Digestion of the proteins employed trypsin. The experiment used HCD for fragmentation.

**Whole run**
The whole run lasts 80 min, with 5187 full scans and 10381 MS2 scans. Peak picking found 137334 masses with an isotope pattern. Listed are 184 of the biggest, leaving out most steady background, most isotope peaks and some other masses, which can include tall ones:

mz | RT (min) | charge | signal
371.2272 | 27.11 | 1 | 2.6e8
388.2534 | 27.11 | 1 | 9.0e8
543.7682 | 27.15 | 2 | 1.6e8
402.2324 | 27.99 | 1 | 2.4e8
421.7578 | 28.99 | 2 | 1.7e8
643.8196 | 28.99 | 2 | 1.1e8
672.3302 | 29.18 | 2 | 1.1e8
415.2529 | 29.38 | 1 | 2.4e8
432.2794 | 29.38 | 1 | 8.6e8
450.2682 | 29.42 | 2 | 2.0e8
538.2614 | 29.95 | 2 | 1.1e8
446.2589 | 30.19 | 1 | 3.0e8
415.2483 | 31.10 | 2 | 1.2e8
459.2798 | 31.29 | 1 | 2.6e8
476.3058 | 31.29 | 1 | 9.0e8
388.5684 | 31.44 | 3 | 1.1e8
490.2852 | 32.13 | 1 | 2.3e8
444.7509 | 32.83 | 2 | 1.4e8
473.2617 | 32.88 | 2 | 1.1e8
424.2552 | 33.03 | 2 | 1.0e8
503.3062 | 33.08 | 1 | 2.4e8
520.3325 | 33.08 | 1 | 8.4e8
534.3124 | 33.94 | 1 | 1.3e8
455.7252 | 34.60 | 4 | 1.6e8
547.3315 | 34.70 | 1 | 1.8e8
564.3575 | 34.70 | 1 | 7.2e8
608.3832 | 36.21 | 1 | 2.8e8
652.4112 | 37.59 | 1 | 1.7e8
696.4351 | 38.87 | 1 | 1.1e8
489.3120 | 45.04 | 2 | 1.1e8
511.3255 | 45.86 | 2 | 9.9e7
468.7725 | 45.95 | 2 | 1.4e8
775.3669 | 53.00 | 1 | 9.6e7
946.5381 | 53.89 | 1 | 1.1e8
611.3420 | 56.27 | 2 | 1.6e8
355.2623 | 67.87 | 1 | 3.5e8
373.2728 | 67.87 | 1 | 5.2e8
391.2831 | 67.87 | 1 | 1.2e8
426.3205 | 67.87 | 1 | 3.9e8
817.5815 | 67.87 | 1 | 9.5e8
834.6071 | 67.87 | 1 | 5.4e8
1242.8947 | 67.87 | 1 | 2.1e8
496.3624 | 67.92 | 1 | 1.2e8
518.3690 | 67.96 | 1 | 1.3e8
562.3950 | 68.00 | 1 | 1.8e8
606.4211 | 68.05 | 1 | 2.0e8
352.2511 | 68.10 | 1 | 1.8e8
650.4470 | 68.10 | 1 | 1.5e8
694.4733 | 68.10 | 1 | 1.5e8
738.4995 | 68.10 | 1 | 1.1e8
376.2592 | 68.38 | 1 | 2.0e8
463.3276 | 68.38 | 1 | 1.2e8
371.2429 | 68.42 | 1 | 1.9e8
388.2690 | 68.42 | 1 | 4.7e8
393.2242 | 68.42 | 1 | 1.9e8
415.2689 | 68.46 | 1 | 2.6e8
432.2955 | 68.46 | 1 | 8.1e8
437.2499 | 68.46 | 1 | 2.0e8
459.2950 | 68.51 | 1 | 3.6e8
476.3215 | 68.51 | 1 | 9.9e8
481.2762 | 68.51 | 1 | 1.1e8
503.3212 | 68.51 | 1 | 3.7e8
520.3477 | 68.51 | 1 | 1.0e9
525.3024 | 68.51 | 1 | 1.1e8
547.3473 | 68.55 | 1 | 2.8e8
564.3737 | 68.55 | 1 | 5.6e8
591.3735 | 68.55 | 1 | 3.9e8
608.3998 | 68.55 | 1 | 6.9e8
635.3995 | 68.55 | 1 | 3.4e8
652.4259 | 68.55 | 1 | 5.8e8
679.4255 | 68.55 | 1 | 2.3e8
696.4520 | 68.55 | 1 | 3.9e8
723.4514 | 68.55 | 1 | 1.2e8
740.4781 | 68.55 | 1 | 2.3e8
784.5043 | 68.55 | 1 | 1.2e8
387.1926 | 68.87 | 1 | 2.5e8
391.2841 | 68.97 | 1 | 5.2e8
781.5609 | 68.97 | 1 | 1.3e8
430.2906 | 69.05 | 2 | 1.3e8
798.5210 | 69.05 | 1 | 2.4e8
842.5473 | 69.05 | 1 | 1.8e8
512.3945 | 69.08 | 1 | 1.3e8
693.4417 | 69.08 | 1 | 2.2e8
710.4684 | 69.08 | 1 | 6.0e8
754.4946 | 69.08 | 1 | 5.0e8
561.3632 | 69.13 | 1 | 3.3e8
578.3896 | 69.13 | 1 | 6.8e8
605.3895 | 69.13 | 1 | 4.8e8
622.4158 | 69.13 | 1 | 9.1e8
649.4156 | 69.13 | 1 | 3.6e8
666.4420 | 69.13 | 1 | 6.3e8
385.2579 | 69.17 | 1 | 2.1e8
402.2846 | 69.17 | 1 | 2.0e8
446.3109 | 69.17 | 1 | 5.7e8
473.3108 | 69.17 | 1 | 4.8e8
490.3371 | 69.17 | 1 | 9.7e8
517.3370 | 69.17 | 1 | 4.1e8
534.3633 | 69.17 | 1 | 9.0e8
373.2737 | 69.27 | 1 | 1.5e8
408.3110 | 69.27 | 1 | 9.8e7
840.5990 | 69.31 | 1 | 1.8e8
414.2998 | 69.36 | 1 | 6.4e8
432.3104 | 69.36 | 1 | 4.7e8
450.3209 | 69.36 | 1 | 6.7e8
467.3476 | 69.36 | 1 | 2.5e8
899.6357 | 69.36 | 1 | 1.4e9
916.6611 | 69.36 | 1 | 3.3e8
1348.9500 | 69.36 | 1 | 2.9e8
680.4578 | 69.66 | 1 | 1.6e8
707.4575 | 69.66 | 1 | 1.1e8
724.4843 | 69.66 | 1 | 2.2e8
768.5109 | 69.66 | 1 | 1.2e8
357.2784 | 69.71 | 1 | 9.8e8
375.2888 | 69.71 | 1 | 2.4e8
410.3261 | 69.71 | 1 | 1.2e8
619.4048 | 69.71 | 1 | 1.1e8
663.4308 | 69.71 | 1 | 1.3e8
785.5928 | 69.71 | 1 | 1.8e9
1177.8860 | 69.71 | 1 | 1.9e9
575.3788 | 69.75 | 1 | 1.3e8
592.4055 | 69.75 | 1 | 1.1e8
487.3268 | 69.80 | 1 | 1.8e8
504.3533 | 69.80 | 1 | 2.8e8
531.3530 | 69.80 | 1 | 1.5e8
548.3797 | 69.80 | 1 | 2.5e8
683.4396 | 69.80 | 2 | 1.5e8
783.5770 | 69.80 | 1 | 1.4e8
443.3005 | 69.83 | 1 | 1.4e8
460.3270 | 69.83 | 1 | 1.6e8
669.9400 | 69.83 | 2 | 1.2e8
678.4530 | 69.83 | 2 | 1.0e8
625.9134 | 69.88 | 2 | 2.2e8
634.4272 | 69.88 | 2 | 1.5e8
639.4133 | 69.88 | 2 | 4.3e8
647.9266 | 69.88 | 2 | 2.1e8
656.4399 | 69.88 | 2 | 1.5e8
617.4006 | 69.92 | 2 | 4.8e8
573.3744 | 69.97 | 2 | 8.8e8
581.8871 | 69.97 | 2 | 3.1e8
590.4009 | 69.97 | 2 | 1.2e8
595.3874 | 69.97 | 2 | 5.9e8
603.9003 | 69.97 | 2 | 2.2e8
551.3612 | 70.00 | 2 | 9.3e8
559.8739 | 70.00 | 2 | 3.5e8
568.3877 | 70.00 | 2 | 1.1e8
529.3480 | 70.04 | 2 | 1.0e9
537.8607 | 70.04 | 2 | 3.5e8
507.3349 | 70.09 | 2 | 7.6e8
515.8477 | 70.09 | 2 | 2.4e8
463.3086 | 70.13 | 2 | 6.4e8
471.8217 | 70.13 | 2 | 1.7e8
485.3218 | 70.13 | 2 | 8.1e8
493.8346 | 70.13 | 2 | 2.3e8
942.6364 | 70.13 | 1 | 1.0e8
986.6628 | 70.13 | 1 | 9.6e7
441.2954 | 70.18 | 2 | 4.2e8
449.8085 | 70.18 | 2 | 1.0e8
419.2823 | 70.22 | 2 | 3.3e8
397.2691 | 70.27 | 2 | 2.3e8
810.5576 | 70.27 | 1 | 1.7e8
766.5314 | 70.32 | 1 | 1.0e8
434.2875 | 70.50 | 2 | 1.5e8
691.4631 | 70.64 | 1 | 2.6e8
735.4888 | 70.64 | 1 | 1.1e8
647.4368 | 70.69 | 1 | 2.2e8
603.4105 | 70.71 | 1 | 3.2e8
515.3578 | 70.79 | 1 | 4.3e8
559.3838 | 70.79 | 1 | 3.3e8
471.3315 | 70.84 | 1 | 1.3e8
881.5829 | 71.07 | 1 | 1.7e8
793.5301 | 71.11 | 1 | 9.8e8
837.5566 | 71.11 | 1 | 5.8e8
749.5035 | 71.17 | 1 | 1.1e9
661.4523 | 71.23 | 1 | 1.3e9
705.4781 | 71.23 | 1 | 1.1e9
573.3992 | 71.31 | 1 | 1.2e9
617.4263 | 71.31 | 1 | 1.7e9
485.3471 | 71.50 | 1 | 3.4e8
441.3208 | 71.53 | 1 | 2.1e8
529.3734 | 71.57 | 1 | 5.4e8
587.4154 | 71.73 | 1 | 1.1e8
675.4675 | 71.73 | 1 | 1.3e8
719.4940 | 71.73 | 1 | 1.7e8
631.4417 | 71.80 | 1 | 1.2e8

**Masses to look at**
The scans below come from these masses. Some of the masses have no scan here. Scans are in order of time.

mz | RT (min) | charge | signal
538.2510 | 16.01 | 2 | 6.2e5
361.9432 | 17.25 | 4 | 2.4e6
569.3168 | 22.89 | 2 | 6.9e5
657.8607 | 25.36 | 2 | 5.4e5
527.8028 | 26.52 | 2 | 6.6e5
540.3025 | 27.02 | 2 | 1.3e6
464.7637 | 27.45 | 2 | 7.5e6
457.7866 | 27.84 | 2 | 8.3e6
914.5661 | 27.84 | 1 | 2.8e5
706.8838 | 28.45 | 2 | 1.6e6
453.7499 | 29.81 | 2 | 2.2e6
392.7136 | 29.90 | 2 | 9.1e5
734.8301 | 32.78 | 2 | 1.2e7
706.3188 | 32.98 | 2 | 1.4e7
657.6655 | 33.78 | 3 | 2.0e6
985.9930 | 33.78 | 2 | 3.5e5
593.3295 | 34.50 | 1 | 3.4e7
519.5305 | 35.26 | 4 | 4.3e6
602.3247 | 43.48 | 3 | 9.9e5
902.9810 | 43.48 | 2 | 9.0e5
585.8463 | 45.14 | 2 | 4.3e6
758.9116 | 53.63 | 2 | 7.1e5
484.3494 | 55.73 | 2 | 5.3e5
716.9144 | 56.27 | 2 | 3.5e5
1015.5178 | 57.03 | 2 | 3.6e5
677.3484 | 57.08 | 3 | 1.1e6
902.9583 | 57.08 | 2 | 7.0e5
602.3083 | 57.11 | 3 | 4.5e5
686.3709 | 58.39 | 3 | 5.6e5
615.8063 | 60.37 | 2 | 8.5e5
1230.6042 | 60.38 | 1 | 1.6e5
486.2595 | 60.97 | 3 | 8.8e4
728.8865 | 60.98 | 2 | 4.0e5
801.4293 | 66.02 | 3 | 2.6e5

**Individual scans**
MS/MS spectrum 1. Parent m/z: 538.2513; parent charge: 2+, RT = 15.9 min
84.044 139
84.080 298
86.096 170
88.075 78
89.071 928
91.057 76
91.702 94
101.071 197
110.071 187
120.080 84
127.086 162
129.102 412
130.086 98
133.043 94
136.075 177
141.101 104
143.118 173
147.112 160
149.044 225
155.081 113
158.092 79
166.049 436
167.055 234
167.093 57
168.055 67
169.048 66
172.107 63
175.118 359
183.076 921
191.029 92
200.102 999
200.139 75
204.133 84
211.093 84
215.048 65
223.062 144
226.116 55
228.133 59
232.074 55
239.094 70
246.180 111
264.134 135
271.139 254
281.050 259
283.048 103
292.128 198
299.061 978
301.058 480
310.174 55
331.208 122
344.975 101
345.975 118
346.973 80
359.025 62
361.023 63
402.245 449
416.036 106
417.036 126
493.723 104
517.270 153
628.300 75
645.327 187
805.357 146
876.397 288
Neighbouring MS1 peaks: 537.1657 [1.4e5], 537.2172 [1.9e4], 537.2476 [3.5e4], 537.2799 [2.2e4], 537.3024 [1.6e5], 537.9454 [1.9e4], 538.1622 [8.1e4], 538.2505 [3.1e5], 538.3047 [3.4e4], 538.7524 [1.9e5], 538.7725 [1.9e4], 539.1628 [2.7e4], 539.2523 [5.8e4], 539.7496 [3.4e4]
Putative peptide: AQAC(+57.02)QDAGVR (99%)
What each peak is: 84.044: imm(Q-NH3), 101.071: imm(Q), 133.043: imm(C(cam)), 158.092: y(1)-NH3, 172.107: a(2), 175.118: y(1), 183.076: b(2)-NH3, 200.102: b(2), 228.133: int(AGV), 271.139: b(3), 331.208: y(3), 402.245: y(4), 493.723: y(9)-H2O++, 517.270: y(5), 628.300: y(6)-NH3, 645.327: y(6), 805.357: y(7), 876.397: y(8)

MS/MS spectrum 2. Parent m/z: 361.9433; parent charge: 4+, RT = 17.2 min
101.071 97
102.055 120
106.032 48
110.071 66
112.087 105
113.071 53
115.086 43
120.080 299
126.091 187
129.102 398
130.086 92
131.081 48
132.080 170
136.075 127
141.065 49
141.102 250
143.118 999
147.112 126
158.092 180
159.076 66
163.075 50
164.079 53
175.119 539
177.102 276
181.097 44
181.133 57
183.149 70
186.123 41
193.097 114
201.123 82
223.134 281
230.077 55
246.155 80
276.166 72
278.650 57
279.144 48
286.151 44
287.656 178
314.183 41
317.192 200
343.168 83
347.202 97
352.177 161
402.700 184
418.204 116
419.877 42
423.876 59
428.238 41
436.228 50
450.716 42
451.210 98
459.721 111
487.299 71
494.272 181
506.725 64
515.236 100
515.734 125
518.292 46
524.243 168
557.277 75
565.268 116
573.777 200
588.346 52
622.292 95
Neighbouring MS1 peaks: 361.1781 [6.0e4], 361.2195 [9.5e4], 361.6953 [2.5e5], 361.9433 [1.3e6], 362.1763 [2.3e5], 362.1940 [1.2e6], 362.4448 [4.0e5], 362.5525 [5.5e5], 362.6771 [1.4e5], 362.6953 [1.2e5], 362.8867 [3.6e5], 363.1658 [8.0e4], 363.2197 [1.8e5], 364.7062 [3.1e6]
Putative peptide: (+57.02)-IKVENTEENRR (75%)
What each peak is: 102.055: imm(E), 112.087: imm(R-NH3), 141.102: b(2)-H2O++, 143.118: a(1), 158.092: y(1)-NH3, 175.119: y(1), 223.134: y(3)++, 278.650: y(4)-H2O++, 279.144: y(4)-NH3++, 287.656: y(4)++, 343.168: y(5)-H2O++, 352.177: y(5)++, 402.700: y(6)++, 428.238: y(3)-NH3, 436.228: b(7)++, 450.716: y(7)-H2O++, 451.210: y(7)-NH3++, 459.721: y(7)++, 515.236: y(8)-H2O++, 515.734: y(8)-NH3++, 524.243: y(8)++, 557.277: y(4)-NH3, 565.268: y(9)-NH3++, 573.777: y(9)++

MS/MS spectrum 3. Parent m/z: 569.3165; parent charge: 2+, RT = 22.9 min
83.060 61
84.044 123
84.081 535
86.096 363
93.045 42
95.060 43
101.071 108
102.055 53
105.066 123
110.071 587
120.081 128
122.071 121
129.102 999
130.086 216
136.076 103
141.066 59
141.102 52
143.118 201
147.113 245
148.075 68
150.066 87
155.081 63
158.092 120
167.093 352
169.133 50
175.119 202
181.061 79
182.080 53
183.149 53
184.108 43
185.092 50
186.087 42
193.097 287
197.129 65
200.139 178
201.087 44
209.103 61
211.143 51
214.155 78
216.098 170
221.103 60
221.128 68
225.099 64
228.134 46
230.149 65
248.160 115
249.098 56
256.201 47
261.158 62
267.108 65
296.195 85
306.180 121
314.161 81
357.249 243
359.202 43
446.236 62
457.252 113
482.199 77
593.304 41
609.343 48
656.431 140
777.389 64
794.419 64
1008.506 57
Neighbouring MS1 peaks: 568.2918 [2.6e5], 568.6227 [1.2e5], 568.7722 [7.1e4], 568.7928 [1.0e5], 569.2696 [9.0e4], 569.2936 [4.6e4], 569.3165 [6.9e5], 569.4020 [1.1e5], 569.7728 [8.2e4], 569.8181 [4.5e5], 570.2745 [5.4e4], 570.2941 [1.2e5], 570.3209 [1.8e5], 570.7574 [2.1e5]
Putative peptide: SQEHPVVLTK (99%)
What each peak is: 84.044: imm(E-H2O), 84.081: imm(K-NH3), 86.096: imm(L/I), 101.071: imm(Q), 102.055: imm(E), 110.071: imm(H), 129.102: y(1)-H2O, 130.086: y(1)-NH3, 147.113: y(1), 216.098: b(2), 230.149: y(2)-H2O, 248.160: y(2), 296.195: int(PVV), 482.199: b(4), 656.431: y(6), 777.389: b(7)

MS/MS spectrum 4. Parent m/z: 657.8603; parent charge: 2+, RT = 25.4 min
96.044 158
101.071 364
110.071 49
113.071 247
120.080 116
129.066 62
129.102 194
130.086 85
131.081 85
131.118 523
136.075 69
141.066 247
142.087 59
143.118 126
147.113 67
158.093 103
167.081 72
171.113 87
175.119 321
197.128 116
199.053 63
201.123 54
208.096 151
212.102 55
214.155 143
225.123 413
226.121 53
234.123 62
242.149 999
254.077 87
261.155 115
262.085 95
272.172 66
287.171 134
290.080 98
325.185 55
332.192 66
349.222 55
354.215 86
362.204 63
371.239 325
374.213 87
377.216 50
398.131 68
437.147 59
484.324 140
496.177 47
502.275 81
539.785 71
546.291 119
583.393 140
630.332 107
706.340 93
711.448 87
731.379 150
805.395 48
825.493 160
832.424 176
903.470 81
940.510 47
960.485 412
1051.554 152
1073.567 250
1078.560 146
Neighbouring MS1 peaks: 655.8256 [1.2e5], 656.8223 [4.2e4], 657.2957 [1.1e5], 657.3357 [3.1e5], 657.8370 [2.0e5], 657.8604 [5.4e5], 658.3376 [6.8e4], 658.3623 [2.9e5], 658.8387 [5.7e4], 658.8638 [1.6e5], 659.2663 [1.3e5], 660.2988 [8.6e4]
Putative peptide: LQIGATTQQAQR (99%)
What each peak is: 101.071: imm(Q), 158.093: y(1)-NH3, 175.119: y(1), 214.155: a(2), 225.123: b(2)-NH3, 242.149: b(2), 374.213: y(3), 502.275: y(4), 630.332: y(5), 731.379: y(6), 832.424: y(7), 903.470: y(8), 960.485: y(9), 1073.567: y(10)

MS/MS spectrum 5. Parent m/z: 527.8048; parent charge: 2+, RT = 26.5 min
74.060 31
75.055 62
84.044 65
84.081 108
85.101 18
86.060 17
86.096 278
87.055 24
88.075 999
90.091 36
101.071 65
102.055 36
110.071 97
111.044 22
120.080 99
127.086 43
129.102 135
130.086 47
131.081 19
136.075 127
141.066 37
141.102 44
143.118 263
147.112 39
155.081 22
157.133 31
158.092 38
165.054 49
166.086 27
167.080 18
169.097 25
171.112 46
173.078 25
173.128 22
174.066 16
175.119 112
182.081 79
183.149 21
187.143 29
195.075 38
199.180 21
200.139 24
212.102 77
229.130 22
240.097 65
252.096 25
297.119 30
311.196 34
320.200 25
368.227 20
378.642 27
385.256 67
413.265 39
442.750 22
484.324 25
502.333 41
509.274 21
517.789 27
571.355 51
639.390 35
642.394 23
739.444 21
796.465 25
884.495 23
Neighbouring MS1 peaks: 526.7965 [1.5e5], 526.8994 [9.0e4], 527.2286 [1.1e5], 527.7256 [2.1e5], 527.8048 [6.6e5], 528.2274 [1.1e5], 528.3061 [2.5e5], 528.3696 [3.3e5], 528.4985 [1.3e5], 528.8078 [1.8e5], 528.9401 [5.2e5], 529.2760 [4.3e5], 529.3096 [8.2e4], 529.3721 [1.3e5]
Putative peptide: GISSAHTLLR (45%)
What each peak is: 74.060: imm(T), 86.096: imm(L/I), 110.071: imm(H), 143.118: a(2), 158.092: y(1)-NH3, 171.112: b(2), 175.119: y(1), 311.196: y(5)-H2O++, 320.200: y(5)++, 442.750: y(8)++, 484.324: y(4)-H2O, 502.333: y(4), 639.390: y(5), 884.495: y(8)

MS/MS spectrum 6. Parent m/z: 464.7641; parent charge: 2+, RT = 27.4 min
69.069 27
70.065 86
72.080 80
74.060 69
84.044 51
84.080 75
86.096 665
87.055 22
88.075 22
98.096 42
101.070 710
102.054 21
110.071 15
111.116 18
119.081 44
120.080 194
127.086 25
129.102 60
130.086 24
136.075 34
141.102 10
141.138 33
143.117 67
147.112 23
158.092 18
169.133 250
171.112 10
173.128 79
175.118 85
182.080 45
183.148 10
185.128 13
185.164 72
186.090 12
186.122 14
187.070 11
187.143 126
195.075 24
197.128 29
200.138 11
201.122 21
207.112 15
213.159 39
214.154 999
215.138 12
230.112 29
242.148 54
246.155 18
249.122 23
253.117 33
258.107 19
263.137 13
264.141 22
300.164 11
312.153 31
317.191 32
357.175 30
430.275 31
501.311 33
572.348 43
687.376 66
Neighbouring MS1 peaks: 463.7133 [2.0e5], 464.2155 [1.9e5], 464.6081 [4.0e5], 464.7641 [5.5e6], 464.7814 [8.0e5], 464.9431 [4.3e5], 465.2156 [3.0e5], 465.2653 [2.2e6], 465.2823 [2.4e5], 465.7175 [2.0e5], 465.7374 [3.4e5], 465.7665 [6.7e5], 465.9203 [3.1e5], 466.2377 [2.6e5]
Putative peptide: (+57.02)-AIDAALAAR (75%)
What each peak is: 86.096: imm(L/I), 101.070: a(1), 158.092: y(1)-NH3, 175.118: y(1), 185.128: int(AL), 187.070: int(DA), 214.154: a(2), 242.148: b(2), 246.155: y(2), 258.107: int(DAA), 300.164: y(3)-NH3, 317.191: y(3), 357.175: b(3), 430.275: y(4), 501.311: y(5), 572.348: y(6), 687.376: y(7)

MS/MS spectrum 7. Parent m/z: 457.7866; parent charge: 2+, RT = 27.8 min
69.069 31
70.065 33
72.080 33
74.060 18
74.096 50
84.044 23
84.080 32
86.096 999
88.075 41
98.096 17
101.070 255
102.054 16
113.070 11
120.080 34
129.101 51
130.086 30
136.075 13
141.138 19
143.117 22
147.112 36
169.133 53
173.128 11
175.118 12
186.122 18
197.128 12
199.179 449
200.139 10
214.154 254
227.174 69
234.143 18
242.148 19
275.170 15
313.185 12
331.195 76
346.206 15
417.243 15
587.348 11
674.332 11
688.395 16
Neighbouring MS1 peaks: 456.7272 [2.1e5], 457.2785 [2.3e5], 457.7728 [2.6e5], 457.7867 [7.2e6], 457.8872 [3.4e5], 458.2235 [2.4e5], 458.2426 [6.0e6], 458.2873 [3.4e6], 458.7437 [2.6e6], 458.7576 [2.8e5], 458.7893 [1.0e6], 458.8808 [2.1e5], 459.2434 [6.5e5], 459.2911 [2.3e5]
Putative peptide: IITGLAAGAK (90%)
What each peak is: 74.060: imm(T), 84.080: imm(K-NH3), 86.096: imm(L/I), 129.101: y(1)-H2O, 130.086: y(1)-NH3, 147.112: y(1), 199.179: a(2), 200.139: y(2)-H2O, 227.174: b(2), 242.148: int(GLA), 275.170: y(3), 313.185: int(GLAA), 346.206: y(4), 417.243: y(5), 587.348: y(7), 688.395: y(8)

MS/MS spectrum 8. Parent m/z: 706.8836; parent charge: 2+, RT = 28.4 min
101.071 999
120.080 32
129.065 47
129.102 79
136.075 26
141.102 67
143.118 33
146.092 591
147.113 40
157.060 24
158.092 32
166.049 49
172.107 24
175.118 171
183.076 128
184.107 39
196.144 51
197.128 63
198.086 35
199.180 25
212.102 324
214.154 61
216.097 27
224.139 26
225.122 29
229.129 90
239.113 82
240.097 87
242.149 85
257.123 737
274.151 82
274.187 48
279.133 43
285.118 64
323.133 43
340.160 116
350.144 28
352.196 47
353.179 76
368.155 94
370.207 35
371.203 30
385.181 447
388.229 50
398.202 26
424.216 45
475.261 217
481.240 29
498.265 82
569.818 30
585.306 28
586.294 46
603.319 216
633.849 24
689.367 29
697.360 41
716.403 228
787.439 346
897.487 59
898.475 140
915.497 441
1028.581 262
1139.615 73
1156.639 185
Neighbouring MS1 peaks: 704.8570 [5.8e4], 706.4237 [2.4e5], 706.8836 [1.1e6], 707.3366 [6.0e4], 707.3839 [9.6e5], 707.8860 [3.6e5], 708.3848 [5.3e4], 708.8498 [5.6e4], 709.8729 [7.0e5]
Putative peptide: (+57.02)-AQQIQALQSNVR (80%)
What each peak is: 101.071: a(1), 129.065: b(1), 158.092: y(1)-NH3, 175.118: y(1), 198.086: int(QS-H2O), 214.154: int(QI-CO), 216.097: int(QS), 229.129: a(2), 239.113: b(2)-H2O, 240.097: b(2)-NH3, 242.149: int(QI), 257.123: b(2), 274.187: y(2), 368.155: b(3)-NH3, 370.207: int(QQI), 371.203: y(3)-NH3, 385.181: b(3), 388.229: y(3), 475.261: y(4), 481.240: b(4)-NH3, 498.265: b(4), 569.818: y(10)-H2O++, 585.306: y(5)-H2O, 586.294: y(5)-NH3, 603.319: y(5), 633.849: y(11)-H2O++, 697.360: b(6), 716.403: y(6), 787.439: y(7), 897.487: y(8)-H2O, 898.475: y(8)-NH3, 915.497: y(8), 1028.581: y(9), 1139.615: y(10)-NH3, 1156.639: y(10)

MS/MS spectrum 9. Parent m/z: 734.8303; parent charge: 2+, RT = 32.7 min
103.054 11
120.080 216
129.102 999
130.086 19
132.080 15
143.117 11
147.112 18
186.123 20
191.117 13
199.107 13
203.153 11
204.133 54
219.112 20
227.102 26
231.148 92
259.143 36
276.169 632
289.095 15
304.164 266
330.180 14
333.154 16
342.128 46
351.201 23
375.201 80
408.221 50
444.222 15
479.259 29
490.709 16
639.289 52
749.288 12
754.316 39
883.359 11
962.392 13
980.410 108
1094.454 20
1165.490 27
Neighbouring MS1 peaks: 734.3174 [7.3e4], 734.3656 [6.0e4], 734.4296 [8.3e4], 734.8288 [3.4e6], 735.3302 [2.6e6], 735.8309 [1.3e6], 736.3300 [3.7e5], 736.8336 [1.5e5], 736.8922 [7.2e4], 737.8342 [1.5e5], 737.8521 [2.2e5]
Putative peptide: (+57.02)-VFANPEDC(+57.02)AGFGK (75%)
What each peak is: 120.080: imm(F), 129.102: a(1), 130.086: y(1)-NH3, 147.112: y(1), 186.123: y(2)-H2O, 191.117: int(FA-CO), 199.107: int(PE-CO), 204.133: y(2), 219.112: int(FA), 227.102: int(PE), 276.169: a(2), 289.095: int(C(+57.02)AG), 304.164: b(2), 333.154: int(FAN), 342.128: int(PED), 351.201: y(3), 375.201: b(3), 408.221: y(4), 479.259: y(5), 490.709: y(9)++, 639.289: y(6), 754.316: y(7), 883.359: y(8), 962.392: y(9)-H2O, 980.410: y(9), 1094.454: y(10), 1165.490: y(11)

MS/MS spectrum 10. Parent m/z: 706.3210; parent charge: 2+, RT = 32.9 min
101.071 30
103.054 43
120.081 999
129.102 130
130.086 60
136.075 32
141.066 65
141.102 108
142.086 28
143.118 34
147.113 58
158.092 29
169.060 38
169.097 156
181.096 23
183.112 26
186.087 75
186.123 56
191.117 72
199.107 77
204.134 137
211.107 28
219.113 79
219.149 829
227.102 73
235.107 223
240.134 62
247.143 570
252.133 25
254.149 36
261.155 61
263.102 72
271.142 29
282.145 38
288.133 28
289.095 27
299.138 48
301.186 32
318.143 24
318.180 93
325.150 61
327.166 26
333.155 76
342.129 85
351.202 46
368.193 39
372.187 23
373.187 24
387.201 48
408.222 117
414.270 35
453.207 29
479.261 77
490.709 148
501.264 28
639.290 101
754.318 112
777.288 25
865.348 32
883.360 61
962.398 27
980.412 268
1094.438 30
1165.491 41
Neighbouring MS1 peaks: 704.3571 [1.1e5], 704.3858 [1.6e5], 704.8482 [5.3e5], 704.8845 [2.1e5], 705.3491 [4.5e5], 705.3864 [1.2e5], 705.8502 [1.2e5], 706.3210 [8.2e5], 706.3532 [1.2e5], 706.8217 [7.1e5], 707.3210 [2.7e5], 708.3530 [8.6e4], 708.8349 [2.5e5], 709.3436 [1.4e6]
Putative peptide: VFANPEDC(+57.02)AGFGK (99%)
What each peak is: 120.081: imm(F), 129.102: y(1)-H2O, 130.086: y(1)-NH3, 147.113: y(1), 158.092: int(AN-CO), 186.087: int(AN), 186.123: y(2)-H2O, 191.117: int(FA-CO), 199.107: int(PE-CO), 204.134: y(2), 219.113: int(FA), 219.149: a(2), 227.102: int(PE), 247.143: b(2), 289.095: int(C(+57.02)AG), 318.180: b(3), 333.155: int(FAN), 342.129: int(PED), 351.202: y(3), 408.222: y(4), 479.261: y(5), 490.709: y(9)++, 639.290: y(6), 754.318: y(7), 865.348: y(8)-H2O, 883.360: y(8), 962.398: y(9)-H2O, 980.412: y(9), 1165.491: y(11)

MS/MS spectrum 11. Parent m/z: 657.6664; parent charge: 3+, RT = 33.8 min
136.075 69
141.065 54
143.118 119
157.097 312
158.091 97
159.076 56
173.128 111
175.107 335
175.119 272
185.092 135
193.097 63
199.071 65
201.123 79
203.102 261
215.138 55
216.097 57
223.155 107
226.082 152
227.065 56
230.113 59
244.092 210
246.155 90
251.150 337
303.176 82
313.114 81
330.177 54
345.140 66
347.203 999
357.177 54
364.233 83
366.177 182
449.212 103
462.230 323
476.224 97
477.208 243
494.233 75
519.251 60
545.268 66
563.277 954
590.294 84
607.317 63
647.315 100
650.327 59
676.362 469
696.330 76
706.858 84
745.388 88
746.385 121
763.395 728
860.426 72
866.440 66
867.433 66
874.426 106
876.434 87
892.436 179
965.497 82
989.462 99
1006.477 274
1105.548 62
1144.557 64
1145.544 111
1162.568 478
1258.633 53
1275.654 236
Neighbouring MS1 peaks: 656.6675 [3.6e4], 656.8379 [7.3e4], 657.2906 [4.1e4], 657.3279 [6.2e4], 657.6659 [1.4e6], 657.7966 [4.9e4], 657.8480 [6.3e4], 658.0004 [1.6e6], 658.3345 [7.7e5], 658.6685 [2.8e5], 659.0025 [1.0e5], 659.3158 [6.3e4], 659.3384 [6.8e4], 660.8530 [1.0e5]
Putative peptide: TTQDIHLGVNESLTDTAR (99%)
What each peak is: 157.097: int(GV), 158.091: y(1)-NH3, 173.128: int(SL-CO), 175.107: a(2), 175.119: y(1), 185.092: b(2)-H2O, 201.123: int(SL), 203.102: b(2), 215.138: int(LT), 216.097: int(QD-CO), 223.155: int(IH-CO), 230.113: int(TQ), 244.092: int(QD), 246.155: y(2), 251.150: int(IH), 330.177: y(3)-NH3, 345.140: int(TQD), 347.203: y(3), 357.177: int(QDI), 364.233: int(IHL), 366.177: int(DIH), 462.230: y(4), 494.233: int(QDIH), 545.268: y(5)-H2O, 563.277: y(5), 590.294: y(16)+++, 676.362: y(6), 696.330: b(6), 706.858: y(13)++, 745.388: y(7)-H2O, 763.395: y(7), 866.440: b(8), 874.426: y(8)-H2O, 876.434: y(16)-NH3++, 892.436: y(8), 965.497: b(9), 1006.477: y(9), 1105.548: y(10), 1144.557: y(11)-H2O, 1145.544: y(11)-NH3, 1162.568: y(11), 1258.633: y(12)-NH3, 1275.654: y(12)

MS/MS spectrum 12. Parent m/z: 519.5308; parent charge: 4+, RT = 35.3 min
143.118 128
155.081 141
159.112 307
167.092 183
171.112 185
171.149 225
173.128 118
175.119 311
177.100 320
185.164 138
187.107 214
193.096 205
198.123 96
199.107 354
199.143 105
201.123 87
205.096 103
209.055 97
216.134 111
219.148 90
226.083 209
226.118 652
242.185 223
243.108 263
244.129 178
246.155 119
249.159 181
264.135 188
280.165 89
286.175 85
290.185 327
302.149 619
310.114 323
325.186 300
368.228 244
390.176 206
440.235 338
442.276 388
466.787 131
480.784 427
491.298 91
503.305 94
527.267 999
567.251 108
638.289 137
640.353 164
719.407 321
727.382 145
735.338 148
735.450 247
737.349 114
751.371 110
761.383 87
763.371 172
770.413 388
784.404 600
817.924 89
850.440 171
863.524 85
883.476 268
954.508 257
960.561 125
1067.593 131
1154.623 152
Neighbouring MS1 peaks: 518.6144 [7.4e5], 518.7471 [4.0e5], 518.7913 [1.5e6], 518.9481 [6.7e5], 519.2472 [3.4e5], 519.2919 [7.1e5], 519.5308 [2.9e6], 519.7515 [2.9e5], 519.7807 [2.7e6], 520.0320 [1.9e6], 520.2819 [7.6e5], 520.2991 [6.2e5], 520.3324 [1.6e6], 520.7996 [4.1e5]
Putative peptide: (+57.02)-VSVVLGGDHSLAVGSISGHAR (70%)
What each peak is: 175.119: y(1), 216.134: a(2), 226.118: b(2)-H2O, 244.129: b(2), 246.155: y(2), 264.135: y(5)++, 286.175: int(SVV), 310.114: int(GDH), 325.186: b(3)-H2O, 440.235: y(4), 527.267: y(5), 640.353: y(6), 727.382: y(7), 784.404: y(8), 883.476: y(9), 954.508: y(10), 1067.593: y(11), 1154.623: y(12)

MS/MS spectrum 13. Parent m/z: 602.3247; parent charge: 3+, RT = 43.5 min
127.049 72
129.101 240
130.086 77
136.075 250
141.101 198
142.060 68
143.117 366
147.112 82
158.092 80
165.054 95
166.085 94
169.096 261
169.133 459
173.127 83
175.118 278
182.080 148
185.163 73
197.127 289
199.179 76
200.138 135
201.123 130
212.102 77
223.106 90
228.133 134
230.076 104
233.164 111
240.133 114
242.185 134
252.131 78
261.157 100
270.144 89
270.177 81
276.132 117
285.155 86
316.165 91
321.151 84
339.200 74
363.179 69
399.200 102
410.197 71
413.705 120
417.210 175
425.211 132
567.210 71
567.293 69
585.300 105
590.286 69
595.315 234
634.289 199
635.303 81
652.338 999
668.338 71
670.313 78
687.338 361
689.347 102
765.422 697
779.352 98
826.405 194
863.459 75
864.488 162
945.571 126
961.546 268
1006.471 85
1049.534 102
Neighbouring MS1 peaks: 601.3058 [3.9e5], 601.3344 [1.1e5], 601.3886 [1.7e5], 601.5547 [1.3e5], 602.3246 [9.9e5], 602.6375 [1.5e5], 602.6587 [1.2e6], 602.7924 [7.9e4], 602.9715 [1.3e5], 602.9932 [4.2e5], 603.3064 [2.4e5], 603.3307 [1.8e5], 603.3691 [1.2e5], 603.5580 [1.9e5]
Putative peptide: PAFTPATGTPVLGGLSYR (99%)
What each peak is: 136.075: imm(Y), 141.101: a(2), 158.092: y(1)-NH3, 169.096: b(2), 169.133: int(PV-CO), 173.127: int(LS-CO), 175.118: y(1), 197.127: int(PV), 201.123: int(LS), 228.133: int(LGG), 252.131: int(TPA-H2O), 270.144: int(TPA), 270.177: int(VLG), 316.165: b(3), 321.151: y(2)-NH3, 399.200: b(4)-H2O, 417.210: b(4), 425.211: y(3), 567.293: b(6)-H2O, 585.300: b(6), 595.315: y(5), 652.338: y(6), 668.338: b(7)-H2O, 765.422: y(7), 826.405: b(9)-H2O, 864.488: y(8), 961.546: y(9)

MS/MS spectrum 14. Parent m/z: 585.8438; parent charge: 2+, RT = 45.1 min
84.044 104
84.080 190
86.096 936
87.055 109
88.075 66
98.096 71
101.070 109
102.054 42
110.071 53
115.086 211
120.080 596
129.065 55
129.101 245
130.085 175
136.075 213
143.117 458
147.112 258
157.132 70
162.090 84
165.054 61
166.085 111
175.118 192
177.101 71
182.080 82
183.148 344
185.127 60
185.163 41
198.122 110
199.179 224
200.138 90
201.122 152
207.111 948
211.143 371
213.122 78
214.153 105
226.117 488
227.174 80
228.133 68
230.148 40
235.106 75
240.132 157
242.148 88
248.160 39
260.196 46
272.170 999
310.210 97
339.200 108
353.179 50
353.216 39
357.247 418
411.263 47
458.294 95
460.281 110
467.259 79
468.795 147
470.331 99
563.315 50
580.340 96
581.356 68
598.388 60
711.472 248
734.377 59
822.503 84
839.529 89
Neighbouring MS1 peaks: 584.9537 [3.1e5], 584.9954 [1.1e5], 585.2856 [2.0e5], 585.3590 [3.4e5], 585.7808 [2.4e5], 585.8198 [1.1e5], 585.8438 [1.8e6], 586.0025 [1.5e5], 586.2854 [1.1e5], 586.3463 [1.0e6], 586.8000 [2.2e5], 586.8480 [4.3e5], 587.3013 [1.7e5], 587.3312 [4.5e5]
Putative peptide: SFPQIQLPLK (90%)
What each peak is: 84.044: imm(Q-NH3), 84.080: imm(K-NH3), 86.096: imm(L/I), 101.070: imm(Q), 120.080: imm(F), 129.101: y(1)-H2O, 130.085: y(1)-NH3, 147.112: y(1), 207.111: a(2), 235.106: b(2), 260.196: y(2), 339.200: int(PQI), 357.247: y(3), 460.281: y(8)-NH3++, 467.259: int(PQIQ), 468.795: y(8)++, 470.331: y(4), 580.340: int(PQIQL), 581.356: y(5)-NH3, 598.388: y(5), 711.472: y(6), 822.503: y(7)-NH3, 839.529: y(7)

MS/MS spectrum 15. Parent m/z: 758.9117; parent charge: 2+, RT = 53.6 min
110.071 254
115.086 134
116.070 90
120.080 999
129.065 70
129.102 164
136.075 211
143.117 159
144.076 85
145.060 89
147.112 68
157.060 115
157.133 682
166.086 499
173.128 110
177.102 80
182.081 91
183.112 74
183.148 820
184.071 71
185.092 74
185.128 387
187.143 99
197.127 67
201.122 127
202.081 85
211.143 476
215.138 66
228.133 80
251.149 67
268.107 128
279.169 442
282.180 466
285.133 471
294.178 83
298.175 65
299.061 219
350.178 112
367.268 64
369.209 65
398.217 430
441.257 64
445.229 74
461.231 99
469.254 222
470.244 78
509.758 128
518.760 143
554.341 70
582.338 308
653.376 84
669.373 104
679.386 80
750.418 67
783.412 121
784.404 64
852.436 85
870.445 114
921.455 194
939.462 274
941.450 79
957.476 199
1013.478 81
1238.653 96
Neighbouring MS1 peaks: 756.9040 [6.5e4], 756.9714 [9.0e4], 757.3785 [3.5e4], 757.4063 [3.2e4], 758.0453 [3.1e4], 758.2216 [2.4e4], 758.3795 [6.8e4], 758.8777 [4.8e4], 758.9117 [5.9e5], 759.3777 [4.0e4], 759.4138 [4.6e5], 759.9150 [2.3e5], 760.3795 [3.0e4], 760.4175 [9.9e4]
Putative peptide: FHLALSGGSSPIALF (99%)
What each peak is: 110.071: imm(H), 120.080: imm(F), 145.060: int(SG), 157.133: int(LA-CO), 166.086: y(1), 173.128: int(LS-CO), 183.112: int(LS-H2O), 183.148: int(PI-CO), 184.071: int(SGG-H2O), 185.092: int(SP), 185.128: int(LA), 201.122: int(LS), 202.081: int(SGG), 211.143: int(PI), 251.149: int(HL), 279.169: y(2), 282.180: int(PIA), 285.133: b(2), 298.175: int(SPI), 369.209: int(SPIA), 398.217: b(3), 441.257: a(4), 469.254: b(4), 518.760: b(11)-H2O++, 554.341: a(5), 582.338: b(5), 669.373: b(6), 783.412: b(8), 852.436: b(9)-H2O, 870.445: b(9), 939.462: b(10)-H2O, 957.476: b(10), 1238.653: b(13)

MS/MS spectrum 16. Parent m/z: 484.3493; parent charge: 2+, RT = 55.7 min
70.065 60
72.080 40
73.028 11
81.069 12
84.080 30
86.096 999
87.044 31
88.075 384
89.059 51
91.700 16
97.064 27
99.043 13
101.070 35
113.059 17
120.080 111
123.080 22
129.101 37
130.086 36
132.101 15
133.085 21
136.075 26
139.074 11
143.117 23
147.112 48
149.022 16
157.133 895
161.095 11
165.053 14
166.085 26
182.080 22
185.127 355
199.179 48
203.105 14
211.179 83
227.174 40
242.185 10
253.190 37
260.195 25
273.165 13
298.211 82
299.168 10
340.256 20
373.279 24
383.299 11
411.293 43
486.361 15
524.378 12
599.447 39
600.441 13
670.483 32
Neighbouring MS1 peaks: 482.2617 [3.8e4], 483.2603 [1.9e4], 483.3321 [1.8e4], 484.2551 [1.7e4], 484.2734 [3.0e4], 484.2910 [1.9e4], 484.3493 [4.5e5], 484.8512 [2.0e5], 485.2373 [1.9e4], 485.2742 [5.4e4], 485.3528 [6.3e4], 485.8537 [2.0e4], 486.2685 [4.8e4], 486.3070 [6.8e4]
Putative peptide: ALLALLLLK (99%)
What each peak is: 84.080: imm(K-NH3), 86.096: imm(L/I), 129.101: y(1)-H2O, 130.086: y(1)-NH3, 147.112: y(1), 157.133: a(2), 185.127: b(2), 199.179: int(LL-CO), 227.174: int(LL), 242.185: y(2)-H2O, 260.195: y(2), 298.211: b(3), 340.256: int(LLL), 373.279: y(3), 411.293: int(LLAL), 486.361: y(4), 599.447: y(5), 670.483: y(6)

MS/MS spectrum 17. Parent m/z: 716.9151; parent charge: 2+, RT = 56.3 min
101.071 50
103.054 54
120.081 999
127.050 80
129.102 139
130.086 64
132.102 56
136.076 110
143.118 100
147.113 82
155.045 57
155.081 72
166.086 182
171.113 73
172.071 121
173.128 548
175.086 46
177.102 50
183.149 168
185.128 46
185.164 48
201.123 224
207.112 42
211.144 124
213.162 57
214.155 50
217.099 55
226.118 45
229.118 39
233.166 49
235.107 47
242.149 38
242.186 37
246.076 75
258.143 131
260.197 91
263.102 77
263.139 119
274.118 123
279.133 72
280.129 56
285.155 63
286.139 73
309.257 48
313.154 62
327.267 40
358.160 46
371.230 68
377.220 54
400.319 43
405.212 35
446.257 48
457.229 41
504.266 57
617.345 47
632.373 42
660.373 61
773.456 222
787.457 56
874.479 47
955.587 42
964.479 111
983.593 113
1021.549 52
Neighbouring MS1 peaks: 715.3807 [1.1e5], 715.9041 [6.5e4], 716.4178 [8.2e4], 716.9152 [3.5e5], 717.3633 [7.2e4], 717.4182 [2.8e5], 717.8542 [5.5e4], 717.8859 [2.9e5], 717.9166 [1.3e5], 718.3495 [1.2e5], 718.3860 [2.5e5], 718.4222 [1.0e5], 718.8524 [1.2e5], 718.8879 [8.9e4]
Putative peptide: LPPGPTPLPIIGNF (80%)
What each peak is: 120.081: imm(F), 166.086: y(1), 183.149: a(2), 211.144: b(2), 263.102: y(2)-NH3, 280.129: y(2), 285.155: int(IGN), 632.373: a(7), 660.373: b(7), 773.456: b(8), 983.593: b(10)

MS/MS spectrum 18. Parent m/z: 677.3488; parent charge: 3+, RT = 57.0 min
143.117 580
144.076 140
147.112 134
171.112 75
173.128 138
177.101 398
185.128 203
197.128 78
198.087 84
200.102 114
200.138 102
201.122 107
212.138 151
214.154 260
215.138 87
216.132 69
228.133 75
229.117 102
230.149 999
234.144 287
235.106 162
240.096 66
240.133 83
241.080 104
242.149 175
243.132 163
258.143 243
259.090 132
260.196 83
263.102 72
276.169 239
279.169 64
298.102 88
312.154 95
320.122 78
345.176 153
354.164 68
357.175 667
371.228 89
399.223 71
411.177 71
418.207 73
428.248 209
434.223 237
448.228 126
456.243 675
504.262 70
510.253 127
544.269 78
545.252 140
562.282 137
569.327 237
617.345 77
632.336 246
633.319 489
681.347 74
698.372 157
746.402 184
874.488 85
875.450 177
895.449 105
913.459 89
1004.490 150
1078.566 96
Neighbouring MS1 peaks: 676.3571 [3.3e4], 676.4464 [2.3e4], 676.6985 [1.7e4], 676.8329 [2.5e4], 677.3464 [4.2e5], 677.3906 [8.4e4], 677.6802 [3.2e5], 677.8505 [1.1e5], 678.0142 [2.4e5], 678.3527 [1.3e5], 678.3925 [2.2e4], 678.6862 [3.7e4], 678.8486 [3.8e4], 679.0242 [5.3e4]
Putative peptide: (+57.02)-LADVLEQSLEELAQAESK (90%)
What each peak is: 143.117: a(1), 147.112: y(1), 171.112: b(1), 173.128: int(SL-CO), 185.128: int(LA), 200.102: int(AQ), 201.122: int(SL), 214.154: a(2), 215.138: int(LE-CO), 216.132: y(2)-H2O, 234.144: y(2), 241.080: int(EE-H2O), 242.149: b(2), 243.132: int(LE), 259.090: int(EE), 345.176: y(3)-H2O, 357.175: b(3), 399.223: int(ADVL), 428.248: a(4), 434.223: y(4), 456.243: b(4), 544.269: y(5)-H2O, 545.252: y(5)-NH3, 562.282: y(5), 569.327: b(5), 633.319: y(6), 698.372: b(6), 746.402: y(7), 875.450: y(8), 895.449: b(8)-H2O, 913.459: b(8), 1004.490: y(9)

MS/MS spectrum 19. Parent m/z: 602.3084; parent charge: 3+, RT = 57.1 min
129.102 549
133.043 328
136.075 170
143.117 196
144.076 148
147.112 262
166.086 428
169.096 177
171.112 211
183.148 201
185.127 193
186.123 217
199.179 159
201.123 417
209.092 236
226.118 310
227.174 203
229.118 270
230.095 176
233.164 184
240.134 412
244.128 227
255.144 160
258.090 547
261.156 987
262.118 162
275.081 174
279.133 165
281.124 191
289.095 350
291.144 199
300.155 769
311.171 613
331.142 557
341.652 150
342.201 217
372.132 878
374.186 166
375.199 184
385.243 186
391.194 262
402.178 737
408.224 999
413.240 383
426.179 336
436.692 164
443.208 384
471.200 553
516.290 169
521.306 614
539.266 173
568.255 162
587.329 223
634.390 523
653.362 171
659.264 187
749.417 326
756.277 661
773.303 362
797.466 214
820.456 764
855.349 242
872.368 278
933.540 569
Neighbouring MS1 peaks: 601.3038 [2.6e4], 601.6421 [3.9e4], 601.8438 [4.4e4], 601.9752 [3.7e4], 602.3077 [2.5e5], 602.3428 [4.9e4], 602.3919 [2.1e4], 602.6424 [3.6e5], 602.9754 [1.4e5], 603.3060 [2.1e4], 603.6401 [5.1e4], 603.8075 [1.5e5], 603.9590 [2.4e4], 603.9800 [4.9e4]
Putative peptide: IGC(+57.02)APC(+57.02)NVIADILFNK (99%)
What each peak is: 129.102: y(1)-H2O, 133.043: imm(C(cam)), 143.117: a(2), 147.112: y(1), 169.096: int(AP), 171.112: b(2), 185.127: int(IA), 199.179: int(IL-CO), 201.123: int(DI-CO), 227.174: int(IL), 229.118: int(DI), 230.095: int(PC(+57.02)-CO), 244.128: y(2)-NH3, 258.090: int(PC(+57.02)), 261.156: y(2), 262.118: int(FN), 275.081: int(C(+57.02)N), 289.095: int(GC(+57.02)A), 300.155: int(IAD), 331.142: b(3), 342.201: int(DIL), 372.132: int(PC(+57.02)N), 374.186: a(4), 375.199: int(LFN), 391.194: y(3)-NH3, 402.178: b(4), 408.224: y(3), 413.240: int(IADI), 471.200: int(PC(+57.02)NV), 521.306: y(4), 634.390: y(5), 659.264: b(6), 749.417: y(6), 756.277: b(7)-NH3, 773.303: b(7), 820.456: y(7), 855.349: b(8)-NH3, 872.368: b(8), 933.540: y(8)

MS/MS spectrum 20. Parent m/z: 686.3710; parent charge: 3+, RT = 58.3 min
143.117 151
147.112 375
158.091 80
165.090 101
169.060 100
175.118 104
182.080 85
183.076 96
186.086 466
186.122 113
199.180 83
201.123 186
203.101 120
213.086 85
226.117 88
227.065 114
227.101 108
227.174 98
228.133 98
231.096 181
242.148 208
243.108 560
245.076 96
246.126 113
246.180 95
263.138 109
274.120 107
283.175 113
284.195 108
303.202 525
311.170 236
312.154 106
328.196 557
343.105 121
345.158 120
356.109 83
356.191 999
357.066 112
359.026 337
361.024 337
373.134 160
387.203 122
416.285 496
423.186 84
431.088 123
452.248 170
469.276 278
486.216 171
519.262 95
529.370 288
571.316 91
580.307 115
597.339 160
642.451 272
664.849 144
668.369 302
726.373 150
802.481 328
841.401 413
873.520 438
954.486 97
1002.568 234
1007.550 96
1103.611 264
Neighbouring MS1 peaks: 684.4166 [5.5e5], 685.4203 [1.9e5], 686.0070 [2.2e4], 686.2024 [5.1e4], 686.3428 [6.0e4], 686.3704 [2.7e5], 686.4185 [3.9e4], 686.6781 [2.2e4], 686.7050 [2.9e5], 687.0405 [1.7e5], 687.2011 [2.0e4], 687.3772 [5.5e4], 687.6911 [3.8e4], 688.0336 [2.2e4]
Putative peptide: (+57.02)-AGGILQEDITEAC(+57.02)LILGVK (75%)
What each peak is: 147.112: y(1), 158.091: a(2), 186.086: b(2), 199.180: int(IL-CO), 203.101: int(TE-CO), 213.086: int(TE-H2O), 227.065: int(ED-H2O), 227.174: int(IL), 228.133: int(GGI), 231.096: int(TE), 242.148: int(LQ), 243.108: b(3), 245.076: int(ED), 246.126: int(C(+57.02)L-CO), 246.180: y(2), 274.120: int(C(+57.02)L), 284.195: int(GIL), 303.202: y(3), 328.196: a(4), 345.158: int(AC(+57.02)L), 356.191: b(4), 373.134: int(QED), 387.203: int(C(+57.02)LI), 416.285: y(4), 469.276: b(5), 486.216: int(LQED), 529.370: y(5), 580.307: b(6)-NH3, 597.339: b(6), 642.451: y(6), 726.373: b(7), 802.481: y(7), 841.401: b(8), 873.520: y(8), 954.486: b(9), 1002.568: y(9), 1103.611: y(10)

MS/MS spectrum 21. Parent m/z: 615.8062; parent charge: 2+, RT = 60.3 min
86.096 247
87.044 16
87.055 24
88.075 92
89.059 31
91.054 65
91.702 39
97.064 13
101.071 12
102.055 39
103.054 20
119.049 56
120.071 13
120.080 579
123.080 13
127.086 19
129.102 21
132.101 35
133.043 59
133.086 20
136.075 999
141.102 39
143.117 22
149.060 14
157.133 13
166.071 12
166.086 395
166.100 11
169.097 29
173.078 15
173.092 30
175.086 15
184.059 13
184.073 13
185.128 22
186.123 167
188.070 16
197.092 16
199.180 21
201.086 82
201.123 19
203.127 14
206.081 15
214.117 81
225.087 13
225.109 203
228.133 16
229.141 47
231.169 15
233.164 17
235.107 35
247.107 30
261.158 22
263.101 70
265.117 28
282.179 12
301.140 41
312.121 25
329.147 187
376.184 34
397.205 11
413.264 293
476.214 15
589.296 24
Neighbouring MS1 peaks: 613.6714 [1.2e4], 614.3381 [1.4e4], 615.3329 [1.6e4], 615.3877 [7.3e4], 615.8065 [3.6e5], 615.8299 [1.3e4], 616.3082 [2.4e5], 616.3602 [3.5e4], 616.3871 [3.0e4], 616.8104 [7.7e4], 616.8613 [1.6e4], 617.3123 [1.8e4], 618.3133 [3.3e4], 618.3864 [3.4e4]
Putative peptide: NVDFLIAEYF (95%)
What each peak is: 86.096: imm(L/I), 87.055: a(1), 102.055: imm(E), 120.080: imm(F), 136.075: imm(Y), 157.133: int(IA-CO), 166.086: y(1), 173.092: int(AE-CO), 185.128: int(IA), 186.123: a(2), 197.092: b(2)-NH3, 201.086: int(AE), 214.117: b(2), 233.164: int(FL-CO), 235.107: int(DF-CO), 261.158: int(FL), 263.101: int(DF), 312.121: b(3)-NH3, 329.147: b(3), 376.184: int(DFL), 476.214: b(4), 589.296: b(5)

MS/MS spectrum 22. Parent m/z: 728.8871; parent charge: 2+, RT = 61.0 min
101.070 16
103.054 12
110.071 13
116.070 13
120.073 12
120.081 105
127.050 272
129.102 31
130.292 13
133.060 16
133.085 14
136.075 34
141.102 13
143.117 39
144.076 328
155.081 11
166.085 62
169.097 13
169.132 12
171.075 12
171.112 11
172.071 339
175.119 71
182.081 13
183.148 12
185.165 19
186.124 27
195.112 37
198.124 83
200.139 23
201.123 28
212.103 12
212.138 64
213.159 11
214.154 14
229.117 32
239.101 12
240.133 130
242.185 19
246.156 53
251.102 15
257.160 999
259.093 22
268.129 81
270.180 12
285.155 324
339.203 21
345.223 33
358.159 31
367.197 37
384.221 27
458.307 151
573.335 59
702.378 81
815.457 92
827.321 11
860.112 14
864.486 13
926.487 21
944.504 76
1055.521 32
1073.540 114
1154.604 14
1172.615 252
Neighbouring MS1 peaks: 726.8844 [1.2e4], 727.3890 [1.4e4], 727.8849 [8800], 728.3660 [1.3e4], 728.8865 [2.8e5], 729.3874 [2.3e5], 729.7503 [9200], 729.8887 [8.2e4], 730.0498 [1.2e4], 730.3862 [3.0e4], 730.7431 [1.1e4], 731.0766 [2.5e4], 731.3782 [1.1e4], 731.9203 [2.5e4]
Putative peptide: (+57.02)-NIVEEIEDLVAR (85%)
What each peak is: 143.117: int(VA-CO), 144.076: a(1), 171.112: int(VA), 172.071: b(1), 175.119: y(1), 185.165: int(IV-CO), 201.123: int(VE-CO), 213.159: int(IV), 229.117: int(VE), 246.156: y(2), 257.160: a(2), 259.093: int(EE), 268.129: b(2)-NH3, 285.155: b(2), 345.223: y(3), 358.159: int(VEE), 367.197: b(3)-NH3, 384.221: b(3), 458.307: y(4), 573.335: y(5), 702.378: y(6), 815.457: y(7), 926.487: y(8)-H2O, 944.504: y(8), 1055.521: y(9)-H2O, 1073.540: y(9), 1154.604: y(10)-H2O, 1172.615: y(10)

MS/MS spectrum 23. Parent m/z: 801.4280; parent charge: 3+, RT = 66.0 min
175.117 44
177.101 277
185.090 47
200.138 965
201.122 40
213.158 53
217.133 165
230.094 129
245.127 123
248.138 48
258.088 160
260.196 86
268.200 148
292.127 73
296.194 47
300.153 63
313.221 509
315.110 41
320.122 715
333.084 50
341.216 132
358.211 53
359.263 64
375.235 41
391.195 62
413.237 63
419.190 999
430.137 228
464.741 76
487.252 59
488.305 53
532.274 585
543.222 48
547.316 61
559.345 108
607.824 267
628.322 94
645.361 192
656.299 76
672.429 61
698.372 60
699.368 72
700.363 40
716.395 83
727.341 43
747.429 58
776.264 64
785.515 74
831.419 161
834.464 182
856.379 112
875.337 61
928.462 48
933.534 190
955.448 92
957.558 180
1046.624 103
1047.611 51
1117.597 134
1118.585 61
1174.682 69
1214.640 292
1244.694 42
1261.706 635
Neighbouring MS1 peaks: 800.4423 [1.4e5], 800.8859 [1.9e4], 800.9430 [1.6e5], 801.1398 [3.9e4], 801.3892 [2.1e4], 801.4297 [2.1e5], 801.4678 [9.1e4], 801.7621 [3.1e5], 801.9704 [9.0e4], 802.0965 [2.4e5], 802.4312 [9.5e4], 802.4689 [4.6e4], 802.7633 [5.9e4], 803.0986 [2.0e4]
Putative peptide: (+57.02)-FDVILADPFIPC(+57.02)GDLLAEVLK (75%)
What each peak is: 177.101: a(1), 213.158: int(VI), 217.133: int(PF-CO), 230.094: int(PC(+57.02)-CO), 245.127: int(PF), 258.088: int(PC(+57.02)), 260.196: y(2), 292.127: a(2), 300.153: int(LAD), 315.110: int(PC(+57.02)G), 320.122: b(2), 333.084: int(C(+57.02)GD), 358.211: int(PFI), 359.263: y(3), 391.195: a(3), 413.237: int(ILAD), 419.190: b(3), 430.137: int(PC(+57.02)GD), 488.305: y(4), 532.274: b(4), 543.222: int(PC(+57.02)GDL), 559.345: y(5), 607.824: y(11)++, 645.361: b(5), 672.429: y(6), 716.395: b(6), 785.515: y(7), 831.419: b(7), 928.462: b(8), 957.558: y(9), 1117.597: y(10), 1214.640: y(11)

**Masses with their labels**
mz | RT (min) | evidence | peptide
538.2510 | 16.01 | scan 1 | AQAC(+57.02)QDAGVR
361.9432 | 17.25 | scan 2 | (+57.02)-IKVENTEENRR (uncertain)
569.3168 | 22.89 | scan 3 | SQEHPVVLTK
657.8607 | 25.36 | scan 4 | LQIGATTQQAQR
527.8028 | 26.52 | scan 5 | GISSAHTLLR (only a guess)
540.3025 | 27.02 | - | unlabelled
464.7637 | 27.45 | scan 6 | (+57.02)-AIDAALAAR (uncertain)
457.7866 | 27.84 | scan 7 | IITGLAAGAK
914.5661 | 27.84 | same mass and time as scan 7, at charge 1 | IITGLAAGAK
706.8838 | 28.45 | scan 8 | (+57.02)-AQQIQALQSNVR (uncertain)
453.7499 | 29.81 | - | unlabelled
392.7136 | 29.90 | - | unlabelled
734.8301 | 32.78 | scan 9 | (+57.02)-VFANPEDC(+57.02)AGFGK (uncertain)
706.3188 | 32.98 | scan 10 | VFANPEDC(+57.02)AGFGK
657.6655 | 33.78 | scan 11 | TTQDIHLGVNESLTDTAR
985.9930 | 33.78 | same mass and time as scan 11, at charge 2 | TTQDIHLGVNESLTDTAR
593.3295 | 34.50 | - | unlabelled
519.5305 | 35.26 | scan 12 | (+57.02)-VSVVLGGDHSLAVGSISGHAR (uncertain)
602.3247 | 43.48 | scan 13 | PAFTPATGTPVLGGLSYR
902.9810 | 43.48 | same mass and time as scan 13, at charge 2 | PAFTPATGTPVLGGLSYR
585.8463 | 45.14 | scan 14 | SFPQIQLPLK
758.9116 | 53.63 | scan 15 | FHLALSGGSSPIALF
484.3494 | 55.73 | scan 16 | ALLALLLLK
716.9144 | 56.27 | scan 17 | LPPGPTPLPIIGNF (uncertain)
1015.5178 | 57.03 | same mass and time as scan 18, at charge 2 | (+57.02)-LADVLEQSLEELAQAESK
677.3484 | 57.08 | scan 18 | (+57.02)-LADVLEQSLEELAQAESK
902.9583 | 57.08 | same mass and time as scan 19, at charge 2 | IGC(+57.02)APC(+57.02)NVIADILFNK
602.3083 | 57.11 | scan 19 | IGC(+57.02)APC(+57.02)NVIADILFNK
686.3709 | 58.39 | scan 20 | (+57.02)-AGGILQEDITEAC(+57.02)LILGVK (uncertain)
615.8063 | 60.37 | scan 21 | NVDFLIAEYF
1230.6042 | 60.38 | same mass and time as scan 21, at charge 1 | NVDFLIAEYF
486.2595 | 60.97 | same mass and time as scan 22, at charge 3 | (+57.02)-NIVEEIEDLVAR
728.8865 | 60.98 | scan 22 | (+57.02)-NIVEEIEDLVAR
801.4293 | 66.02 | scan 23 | (+57.02)-FDVILADPFIPC(+57.02)GDLLAEVLK (uncertain)